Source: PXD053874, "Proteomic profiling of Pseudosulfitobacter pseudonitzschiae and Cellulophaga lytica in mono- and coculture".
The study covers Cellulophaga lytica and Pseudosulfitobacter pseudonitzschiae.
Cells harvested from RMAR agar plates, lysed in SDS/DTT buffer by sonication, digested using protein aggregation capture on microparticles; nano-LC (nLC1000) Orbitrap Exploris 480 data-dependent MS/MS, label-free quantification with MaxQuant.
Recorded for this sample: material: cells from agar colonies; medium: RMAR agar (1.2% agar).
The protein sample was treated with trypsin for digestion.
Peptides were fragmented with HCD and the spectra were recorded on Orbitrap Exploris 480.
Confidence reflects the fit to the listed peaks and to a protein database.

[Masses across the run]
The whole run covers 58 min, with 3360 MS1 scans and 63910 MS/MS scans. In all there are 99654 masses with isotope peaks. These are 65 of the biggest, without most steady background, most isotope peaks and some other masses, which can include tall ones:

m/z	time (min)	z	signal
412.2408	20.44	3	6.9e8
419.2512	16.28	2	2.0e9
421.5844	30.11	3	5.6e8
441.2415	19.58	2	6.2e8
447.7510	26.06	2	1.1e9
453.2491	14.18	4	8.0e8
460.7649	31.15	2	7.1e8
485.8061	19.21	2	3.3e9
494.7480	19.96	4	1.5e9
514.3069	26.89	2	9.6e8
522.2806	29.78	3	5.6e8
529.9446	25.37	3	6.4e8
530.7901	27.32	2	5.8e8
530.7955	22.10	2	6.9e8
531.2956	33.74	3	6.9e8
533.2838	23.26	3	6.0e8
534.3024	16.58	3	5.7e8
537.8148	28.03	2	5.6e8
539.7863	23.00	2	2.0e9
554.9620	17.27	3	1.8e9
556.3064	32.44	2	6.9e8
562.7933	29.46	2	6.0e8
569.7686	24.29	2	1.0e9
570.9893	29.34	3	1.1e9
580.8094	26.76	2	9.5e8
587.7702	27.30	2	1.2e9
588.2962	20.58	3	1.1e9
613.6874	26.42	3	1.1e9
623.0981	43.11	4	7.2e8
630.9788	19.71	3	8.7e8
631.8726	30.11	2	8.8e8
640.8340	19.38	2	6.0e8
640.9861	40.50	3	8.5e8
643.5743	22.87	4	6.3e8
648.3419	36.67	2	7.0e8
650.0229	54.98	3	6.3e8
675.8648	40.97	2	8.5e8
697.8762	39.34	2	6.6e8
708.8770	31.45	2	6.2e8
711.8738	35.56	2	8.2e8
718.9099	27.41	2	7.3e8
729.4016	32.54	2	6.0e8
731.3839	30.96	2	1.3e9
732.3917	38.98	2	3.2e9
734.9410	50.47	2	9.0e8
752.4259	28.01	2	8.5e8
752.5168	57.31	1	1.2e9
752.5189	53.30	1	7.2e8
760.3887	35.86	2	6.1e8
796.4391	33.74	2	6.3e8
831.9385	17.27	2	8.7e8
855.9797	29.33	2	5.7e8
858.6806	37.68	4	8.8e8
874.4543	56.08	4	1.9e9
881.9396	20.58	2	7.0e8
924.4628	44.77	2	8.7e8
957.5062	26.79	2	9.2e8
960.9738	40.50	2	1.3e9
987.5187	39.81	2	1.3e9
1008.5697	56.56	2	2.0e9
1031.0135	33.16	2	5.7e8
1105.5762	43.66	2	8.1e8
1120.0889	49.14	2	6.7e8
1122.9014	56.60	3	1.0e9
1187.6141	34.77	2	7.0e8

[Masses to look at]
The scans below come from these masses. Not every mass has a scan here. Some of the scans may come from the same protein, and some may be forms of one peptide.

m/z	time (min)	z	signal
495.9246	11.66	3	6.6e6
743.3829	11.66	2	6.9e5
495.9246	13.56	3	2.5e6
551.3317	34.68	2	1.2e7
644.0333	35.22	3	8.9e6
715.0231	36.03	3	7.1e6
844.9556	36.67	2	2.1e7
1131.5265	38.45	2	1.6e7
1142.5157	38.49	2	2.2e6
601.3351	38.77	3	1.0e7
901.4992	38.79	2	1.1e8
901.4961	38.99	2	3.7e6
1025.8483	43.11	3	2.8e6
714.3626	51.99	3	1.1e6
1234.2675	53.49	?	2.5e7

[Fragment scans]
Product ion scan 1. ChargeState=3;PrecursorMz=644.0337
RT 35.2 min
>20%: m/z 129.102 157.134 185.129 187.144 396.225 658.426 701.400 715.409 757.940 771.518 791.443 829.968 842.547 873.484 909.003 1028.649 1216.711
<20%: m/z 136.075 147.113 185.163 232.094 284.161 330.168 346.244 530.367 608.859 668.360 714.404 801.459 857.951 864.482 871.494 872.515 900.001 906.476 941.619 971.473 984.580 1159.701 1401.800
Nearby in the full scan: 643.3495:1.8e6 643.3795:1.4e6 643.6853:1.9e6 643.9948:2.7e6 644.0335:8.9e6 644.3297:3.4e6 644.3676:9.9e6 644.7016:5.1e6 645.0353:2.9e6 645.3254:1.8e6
Peptide call: IASGSLGQGMSVAIGAALAKK
Confidence: firm, 99%
Competing matches: none
Source protein: Transketolase (Celly_0398, F0RIA7)
Interpreted peaks: 129.102 (y1-H2O) | 147.113 (y1) | 157.134 (a2) | 185.129 (b2) | 232.094 (int(SGS)) | 346.244 (y3) | 530.367 (y5) | 608.859 (y13(2+)) | 658.426 (y7) | 701.400 (y15(2+)) | 757.940 (y16(2+)) | 771.518 (y8) | 801.459 (y17(2+)) | 829.968 (y18(2+)) | 842.547 (y9) | 864.482 (y19-H2O(2+)) | 873.484 (y19(2+)) | 900.001 (y20-H2O(2+)) | 909.003 (y20(2+)) | 941.619 (y10) | 1028.649 (y11) | 1216.711 (y13) | 1401.800 (y15)

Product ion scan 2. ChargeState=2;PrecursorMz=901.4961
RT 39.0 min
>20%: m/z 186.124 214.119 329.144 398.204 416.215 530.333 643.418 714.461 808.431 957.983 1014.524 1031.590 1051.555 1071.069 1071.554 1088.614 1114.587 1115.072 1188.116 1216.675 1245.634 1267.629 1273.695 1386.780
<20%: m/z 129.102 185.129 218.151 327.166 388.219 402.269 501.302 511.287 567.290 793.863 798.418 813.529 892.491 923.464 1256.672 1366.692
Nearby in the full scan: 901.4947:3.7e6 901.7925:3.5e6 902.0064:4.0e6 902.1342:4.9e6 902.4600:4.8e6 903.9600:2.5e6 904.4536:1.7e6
Against scan 1, the neutral mass is about 128.10 Da lighter. The peaks in common include scan 1's b2. Moved by the same mass: that scan's y5 to 402.269 (y4 here), y7 to 530.333 (y6 here), y8 to 643.418 (y7 here), y10 to 813.529 (y9 here), y13 to 1088.614 (y12 here).
Peptide call: IASGSLGQGMSVAIGAALAK
Confidence: firm, 99%
Competing matches: none
Source protein: Transketolase (Celly_0398, F0RIA7)
Interpreted peaks: 129.102 (y1-H2O) | 185.129 (b2) | 218.151 (y2) | 388.219 (a5) | 398.204 (b5-H2O) | 402.269 (y4) | 416.215 (b5) | 511.287 (b6-H2O) | 530.333 (y6) | 643.418 (y7) | 813.529 (y9) | 892.491 (parent-H2O(2+)) | 1031.590 (y11) | 1088.614 (y12) | 1216.675 (y13) | 1256.672 (y14-NH3) | 1273.695 (y14) | 1386.780 (y15)

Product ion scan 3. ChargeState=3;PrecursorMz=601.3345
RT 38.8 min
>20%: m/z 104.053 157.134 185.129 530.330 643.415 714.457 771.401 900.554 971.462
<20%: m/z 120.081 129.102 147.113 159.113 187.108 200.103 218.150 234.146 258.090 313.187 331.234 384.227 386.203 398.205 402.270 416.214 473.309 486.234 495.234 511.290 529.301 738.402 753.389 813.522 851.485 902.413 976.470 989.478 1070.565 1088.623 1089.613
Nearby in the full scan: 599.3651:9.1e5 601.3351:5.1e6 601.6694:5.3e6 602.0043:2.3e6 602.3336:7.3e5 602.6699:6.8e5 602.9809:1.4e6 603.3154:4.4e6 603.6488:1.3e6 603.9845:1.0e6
Same neutral mass as scan 2, in a different charge state and at about the same time. Recurring here: that scan's b2, b5, y2, y4, y6, y7, y9 and y12.
Peptide call: IASGSLGQGMSVAIGAALAK
Confidence: firm, 99%
Competing matches: none
Source protein: Transketolase (Celly_0398, F0RIA7)
Interpreted peaks: 104.053 (M immonium) | 129.102 (y1-H2O) | 147.113 (y1) | 157.134 (a2) | 159.113 (int(SV-CO)) | 185.129 (b2) | 187.108 (int(SV)) | 200.103 (int(GAA)) | 218.150 (y2) | 313.187 (int(AIGA)) | 331.234 (y3) | 386.203 (int(SLGQ)) | 398.205 (b5-H2O) | 402.270 (y4) | 416.214 (b5) | 473.309 (y5) | 511.290 (b6-H2O) | 529.301 (b6) | 530.330 (y6) | 643.415 (y7) | 714.457 (y8) | 753.389 (b9-H2O) | 771.401 (b9) | 813.522 (y9) | 900.554 (y10) | 971.462 (b11-H2O) | 989.478 (b11) | 1088.623 (y12)

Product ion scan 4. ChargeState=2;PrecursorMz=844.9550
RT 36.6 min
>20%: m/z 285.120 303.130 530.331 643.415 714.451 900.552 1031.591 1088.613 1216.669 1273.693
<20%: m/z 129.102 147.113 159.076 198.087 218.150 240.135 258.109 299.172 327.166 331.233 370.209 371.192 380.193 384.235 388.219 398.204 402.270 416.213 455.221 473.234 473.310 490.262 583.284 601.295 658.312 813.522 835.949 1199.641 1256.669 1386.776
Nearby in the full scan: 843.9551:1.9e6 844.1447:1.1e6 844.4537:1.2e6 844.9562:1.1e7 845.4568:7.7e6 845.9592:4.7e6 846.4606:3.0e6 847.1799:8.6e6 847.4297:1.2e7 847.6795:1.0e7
Compared with scan 2, this peptide measures about 113.08 Da lighter. Shared peaks include that scan's y6, y7, y9, y11, y12, y13, y14 and y15. Shifted by that mass: scan 2's b5 to 303.130 (b4 here).
Peptide call: ASGSLGQGMSVAIGAALAK
Confidence: firm, 99%
Competing matches: none
Source protein: Transketolase (Celly_0398, F0RIA7)
Interpreted peaks: 129.102 (y1-H2O) | 147.113 (y1) | 159.076 (b2) | 198.087 (b3-H2O) | 218.150 (y2) | 285.120 (b4-H2O) | 299.172 (int(LGQ)) | 303.130 (b4) | 331.233 (y3) | 388.219 (a5) | 398.204 (b5-H2O) | 402.270 (y4) | 416.213 (b5) | 455.221 (b6-H2O) | 473.234 (b6) | 473.310 (y5) | 530.331 (y6) | 583.284 (b7-H2O) | 601.295 (b7) | 643.415 (y7) | 658.312 (b8) | 714.451 (y8) | 813.522 (y9) | 835.949 (parent-H2O(2+)) | 900.552 (y10) | 1031.591 (y11) | 1088.613 (y12) | 1199.641 (y13-NH3) | 1216.669 (y13) | 1256.669 (y14-NH3) | 1273.693 (y14) | 1386.776 (y15)

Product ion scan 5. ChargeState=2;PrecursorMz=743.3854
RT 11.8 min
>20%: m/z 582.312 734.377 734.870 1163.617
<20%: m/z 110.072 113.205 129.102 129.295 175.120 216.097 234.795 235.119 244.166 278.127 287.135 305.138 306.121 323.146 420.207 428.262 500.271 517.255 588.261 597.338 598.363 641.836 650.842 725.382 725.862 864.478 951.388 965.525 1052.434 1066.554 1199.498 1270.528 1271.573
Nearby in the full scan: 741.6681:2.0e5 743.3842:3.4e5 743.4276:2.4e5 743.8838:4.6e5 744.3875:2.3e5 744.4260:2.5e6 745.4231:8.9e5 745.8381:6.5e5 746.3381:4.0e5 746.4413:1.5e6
Peptide call: QGHPTTHEGLPGVR
Confidence: firm, 99%
Competing matches: none
Source protein: Transketolase (Celly_0398, F0RIA7)
Interpreted peaks: 110.072 (H immonium) | 175.120 (y1) | 235.119 (int(HP)) | 305.138 (b3-H2O) | 306.121 (b3-NH3) | 323.146 (b3) | 428.262 (y4) | 582.312 (y11(2+)) | 598.363 (y6) | 641.836 (y12-H2O(2+)) | 650.842 (y12(2+)) | 734.377 (parent-H2O(2+)) | 734.870 (parent-NH3(2+)) | 864.478 (y8) | 965.525 (y9) | 1066.554 (y10) | 1163.617 (y11)

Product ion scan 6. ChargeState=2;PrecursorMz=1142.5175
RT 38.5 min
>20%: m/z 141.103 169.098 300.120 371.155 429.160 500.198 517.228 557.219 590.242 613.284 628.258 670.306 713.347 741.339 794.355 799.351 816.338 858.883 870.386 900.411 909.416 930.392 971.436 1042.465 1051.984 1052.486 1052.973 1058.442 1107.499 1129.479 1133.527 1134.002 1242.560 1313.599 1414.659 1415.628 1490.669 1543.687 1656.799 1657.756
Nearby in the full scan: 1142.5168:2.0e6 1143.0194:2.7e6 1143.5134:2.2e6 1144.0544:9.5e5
Peptide call: APSDEQLETALAQNPETLGDY plus a sodium ion in place of a proton (+21.982 Da), site not determined
Confidence: good, 90%
Competing matches: none
Source protein: Transketolase (Celly_0398, F0RIA7)
Interpreted peaks: 141.103 (a2) | 169.098 (b2) | 300.120 (int(PSD)) | 371.155 (b4) | 429.160 (int(PSDE)) | 500.198 (b5) | 557.219 (int(PSDEQ)) | 628.258 (b6) | 670.306 (int(PSDEQL)) | 713.347 (a7) | 741.339 (b7) | 816.338 (y7) | 870.386 (b8) | 930.392 (y8) | 971.436 (b9) | 1042.465 (b10) | 1058.442 (y9) | 1129.479 (y10) | 1133.527 (parent-H2O(2+)) | 1134.002 (parent-NH3(2+)) | 1242.560 (y11) | 1313.599 (y12) | 1414.659 (y13) | 1543.687 (y14) | 1656.799 (y15)

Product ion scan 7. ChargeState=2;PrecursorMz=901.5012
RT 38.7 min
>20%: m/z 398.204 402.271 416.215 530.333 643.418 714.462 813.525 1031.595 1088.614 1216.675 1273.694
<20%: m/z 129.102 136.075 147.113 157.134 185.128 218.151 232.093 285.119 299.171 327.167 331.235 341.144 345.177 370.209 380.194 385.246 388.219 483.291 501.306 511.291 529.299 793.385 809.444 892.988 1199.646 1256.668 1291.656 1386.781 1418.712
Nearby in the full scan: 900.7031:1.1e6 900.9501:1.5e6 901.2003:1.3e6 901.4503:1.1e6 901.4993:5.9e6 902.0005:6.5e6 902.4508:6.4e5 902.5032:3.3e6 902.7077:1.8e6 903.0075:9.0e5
Same neutral mass as scan 3, in a different charge state and at about the same time. The peaks in common include that scan's y2, y3, y4, y6, y7, y8, y9 and y12.
Peptide call: IASGSLGQGMSVAIGAALAK
Confidence: firm, 99%
Competing matches: none
Source protein: Transketolase (Celly_0398, F0RIA7)
Interpreted peaks: 129.102 (y1-H2O) | 147.113 (y1) | 157.134 (a2) | 185.128 (b2) | 218.151 (y2) | 232.093 (int(SGS)) | 299.171 (int(LGQ)) | 331.235 (y3) | 345.177 (int(SGSL)) | 385.246 (y4-NH3) | 388.219 (a5) | 398.204 (b5-H2O) | 402.271 (y4) | 416.215 (b5) | 501.306 (a6) | 511.291 (b6-H2O) | 529.299 (b6) | 530.333 (y6) | 643.418 (y7) | 714.462 (y8) | 809.444 (y18(2+)) | 813.525 (y9) | 892.988 (parent-NH3(2+)) | 1031.595 (y11) | 1088.614 (y12) | 1199.646 (y13-NH3) | 1216.675 (y13) | 1256.668 (y14-NH3) | 1273.694 (y14) | 1386.781 (y15)

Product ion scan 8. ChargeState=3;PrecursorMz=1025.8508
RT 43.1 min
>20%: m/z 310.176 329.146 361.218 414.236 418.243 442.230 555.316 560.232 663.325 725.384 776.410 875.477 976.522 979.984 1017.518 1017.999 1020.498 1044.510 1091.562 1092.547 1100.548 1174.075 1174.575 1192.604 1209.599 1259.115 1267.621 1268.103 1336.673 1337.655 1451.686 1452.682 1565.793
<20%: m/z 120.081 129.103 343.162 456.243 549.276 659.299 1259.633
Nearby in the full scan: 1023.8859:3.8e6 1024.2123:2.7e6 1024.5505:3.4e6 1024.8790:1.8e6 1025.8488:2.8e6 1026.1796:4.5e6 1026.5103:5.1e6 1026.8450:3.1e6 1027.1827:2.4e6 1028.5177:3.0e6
Peptide call: VDNLISTIDLNGQQIDGSTDTVLNMGSVR
Confidence: firm, 99%
Competing matches: none
Source protein: Transketolase (Celly_0398, F0RIA7)
Interpreted peaks: 329.146 (b3) | 343.162 (int(DNL)) | 361.218 (y3) | 414.236 (a4) | 418.243 (y4) | 442.230 (b4) | 456.243 (int(DNLI)) | 549.276 (y5) | 555.316 (b5) | 663.325 (y6) | 725.384 (b7-H2O) | 776.410 (y7) | 875.477 (y8) | 976.522 (y9) | 1044.510 (y20-NH3(2+)) | 1091.562 (y10) | 1174.575 (y11-H2O) | 1192.604 (y11) | 1336.673 (y13) | 1451.686 (y14) | 1452.682 (y14 iso1)

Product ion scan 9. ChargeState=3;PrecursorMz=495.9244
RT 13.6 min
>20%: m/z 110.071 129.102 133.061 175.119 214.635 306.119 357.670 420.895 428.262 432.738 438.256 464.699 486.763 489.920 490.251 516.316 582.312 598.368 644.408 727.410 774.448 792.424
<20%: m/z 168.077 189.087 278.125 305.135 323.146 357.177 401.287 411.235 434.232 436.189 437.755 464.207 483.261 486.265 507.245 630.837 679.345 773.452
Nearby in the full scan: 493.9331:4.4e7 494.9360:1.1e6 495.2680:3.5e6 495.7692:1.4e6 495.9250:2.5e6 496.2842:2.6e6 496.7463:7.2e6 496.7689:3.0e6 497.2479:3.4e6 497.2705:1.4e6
Same neutral mass as scan 5, at another charge, but 2 min later. The peaks in common include scan 5's b3, y1, y4, y6 and y11(2+).
Peptide call: QGHPTTHEGLPGVR
Confidence: firm, 99%
Competing matches: none
Source protein: Transketolase (Celly_0398, F0RIA7)
Interpreted peaks: 110.071 (H immonium) | 168.077 (b2-H2O) | 175.119 (y1) | 214.635 (y4(2+)) | 305.135 (b3-H2O) | 306.119 (b3-NH3) | 323.146 (b3) | 411.235 (y4-NH3) | 428.262 (y4) | 432.738 (y8(2+)) | 434.232 (y12(3+)) | 436.189 (b8-NH3(2+)) | 464.207 (b9-H2O(2+)) | 464.699 (b9-NH3(2+)) | 483.261 (y9(2+)) | 489.920 (parent-H2O(3+)) | 490.251 (parent-NH3(3+)) | 582.312 (y11(2+)) | 598.368 (y6) | 727.410 (y7)

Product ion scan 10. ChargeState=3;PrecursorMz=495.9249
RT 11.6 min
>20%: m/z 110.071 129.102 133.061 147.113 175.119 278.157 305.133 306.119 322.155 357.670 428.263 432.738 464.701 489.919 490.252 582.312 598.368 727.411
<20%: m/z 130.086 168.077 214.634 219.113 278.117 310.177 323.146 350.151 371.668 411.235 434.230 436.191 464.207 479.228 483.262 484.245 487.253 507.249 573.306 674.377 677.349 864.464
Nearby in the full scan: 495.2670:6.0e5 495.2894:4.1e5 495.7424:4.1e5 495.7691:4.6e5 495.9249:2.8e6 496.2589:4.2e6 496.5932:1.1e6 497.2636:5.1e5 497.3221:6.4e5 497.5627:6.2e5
Same precursor as scan 9, but 2 min earlier. Shared peaks include that scan's y4, y4(2+), y6, y7, y8(2+), y9(2+), y11(2+) and y12(3+).
Peptide call: QGHPTTHEGLPGVR
Confidence: firm, 99%
Competing matches: none
Source protein: Transketolase (Celly_0398, F0RIA7)
Interpreted peaks: 110.071 (H immonium) | 168.077 (b2-H2O) | 175.119 (y1) | 214.634 (y4(2+)) | 305.133 (b3-H2O) | 306.119 (b3-NH3) | 323.146 (b3) | 371.668 (b7-NH3(2+)) | 411.235 (y4-NH3) | 428.263 (y4) | 432.738 (y8(2+)) | 434.230 (y12(3+)) | 436.191 (b8-NH3(2+)) | 464.207 (b9-H2O(2+)) | 464.701 (b9-NH3(2+)) | 483.262 (y9(2+)) | 489.919 (parent-H2O(3+)) | 490.252 (parent-NH3(3+)) | 573.306 (y11-H2O(2+)) | 582.312 (y11(2+)) | 598.368 (y6) | 727.411 (y7) | 864.464 (y8)

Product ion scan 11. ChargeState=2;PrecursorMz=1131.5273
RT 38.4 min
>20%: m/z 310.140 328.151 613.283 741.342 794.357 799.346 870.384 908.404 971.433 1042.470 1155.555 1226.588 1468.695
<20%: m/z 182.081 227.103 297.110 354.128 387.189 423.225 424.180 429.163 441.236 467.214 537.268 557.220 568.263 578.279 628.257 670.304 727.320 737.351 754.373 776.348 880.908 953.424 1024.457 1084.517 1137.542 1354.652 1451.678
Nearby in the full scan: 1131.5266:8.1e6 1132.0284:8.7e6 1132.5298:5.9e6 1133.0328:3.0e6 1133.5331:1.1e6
Compared with scan 6, this peptide measures about 21.98 Da lighter. Shared peaks include that scan's b6, b7, b8, b9 and b10. Shifted by that mass: scan 6's y7 to 794.357, y8 to 908.404.
Peptide call: APSDEQLETALAQNPETLGDY
Confidence: firm, 99%
Competing matches: none
Source protein: Transketolase (Celly_0398, F0RIA7)
Interpreted peaks: 182.081 (y1) | 227.103 (int(PE)) | 297.110 (y2) | 310.140 (int(PET-H2O)) | 328.151 (int(PET)) | 354.128 (y3) | 387.189 (int(TLGD)) | 429.163 (int(PSDE)) | 441.236 (int(PETL)) | 467.214 (y4) | 557.220 (int(PSDEQ)) | 568.263 (y5) | 613.283 (int(PETLGD)) | 628.257 (b6) | 670.304 (int(PSDEQL)) | 741.342 (b7) | 776.348 (y7-H2O) | 794.357 (y7) | 870.384 (b8) | 908.404 (y8) | 953.424 (b9-H2O) | 971.433 (b9) | 1024.457 (b10-H2O) | 1042.470 (b10) | 1137.542 (b11-H2O) | 1155.555 (b11) | 1226.588 (b12) | 1354.652 (b13) | 1451.678 (b14-NH3) | 1468.695 (b14)

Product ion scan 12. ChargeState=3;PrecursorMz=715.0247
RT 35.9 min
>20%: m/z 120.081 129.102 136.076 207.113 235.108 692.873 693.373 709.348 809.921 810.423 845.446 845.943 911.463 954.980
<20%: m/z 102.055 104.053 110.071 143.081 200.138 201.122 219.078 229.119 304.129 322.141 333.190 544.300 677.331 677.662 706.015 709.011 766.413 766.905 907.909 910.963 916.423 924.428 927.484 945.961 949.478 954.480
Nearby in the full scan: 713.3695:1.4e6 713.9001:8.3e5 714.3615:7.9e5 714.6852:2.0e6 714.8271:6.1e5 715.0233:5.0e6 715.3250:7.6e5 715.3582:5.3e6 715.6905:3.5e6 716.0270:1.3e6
Peptide call: no reliable match

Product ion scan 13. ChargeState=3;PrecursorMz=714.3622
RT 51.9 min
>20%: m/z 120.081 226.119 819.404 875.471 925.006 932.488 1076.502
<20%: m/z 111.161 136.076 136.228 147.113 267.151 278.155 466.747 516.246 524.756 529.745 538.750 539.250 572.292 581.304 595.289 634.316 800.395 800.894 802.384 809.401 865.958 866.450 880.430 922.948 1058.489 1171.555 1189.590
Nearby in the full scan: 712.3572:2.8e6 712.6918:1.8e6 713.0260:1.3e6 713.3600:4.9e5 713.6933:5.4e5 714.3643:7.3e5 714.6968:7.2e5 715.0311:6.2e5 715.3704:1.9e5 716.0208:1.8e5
Peptide call: unidentified

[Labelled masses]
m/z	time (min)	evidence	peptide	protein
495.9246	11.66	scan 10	QGHPTTHEGLPGVR	Transketolase (F0RIA7)
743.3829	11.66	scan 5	QGHPTTHEGLPGVR	Transketolase (F0RIA7)
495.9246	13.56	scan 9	QGHPTTHEGLPGVR	Transketolase (F0RIA7)
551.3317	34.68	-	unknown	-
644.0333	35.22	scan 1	IASGSLGQGMSVAIGAALAKK	Transketolase (F0RIA7)
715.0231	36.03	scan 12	unknown	-
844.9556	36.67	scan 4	ASGSLGQGMSVAIGAALAK	Transketolase (F0RIA7)
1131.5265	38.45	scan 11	APSDEQLETALAQNPETLGDY	Transketolase (F0RIA7)
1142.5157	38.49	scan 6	APSDEQLETALAQNPETLGDY, carrying a sodium ion in place of a proton (+21.982 Da) at an undetermined site	Transketolase (F0RIA7)
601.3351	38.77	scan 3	IASGSLGQGMSVAIGAALAK	Transketolase (F0RIA7)
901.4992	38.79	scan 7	IASGSLGQGMSVAIGAALAK	Transketolase (F0RIA7)
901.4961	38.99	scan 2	IASGSLGQGMSVAIGAALAK	Transketolase (F0RIA7)
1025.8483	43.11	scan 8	VDNLISTIDLNGQQIDGSTDTVLNMGSVR	Transketolase (F0RIA7)
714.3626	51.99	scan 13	unknown	-
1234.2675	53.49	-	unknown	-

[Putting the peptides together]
- Scans 1, 2, 3, 4, 5, 6, 7, 8, 9, 10 and 11: 6 peptides of Transketolase (Celly_0398, F0RIA7). These scans cover residues 101-135, 169-197 and 261-281 of its 281 residues.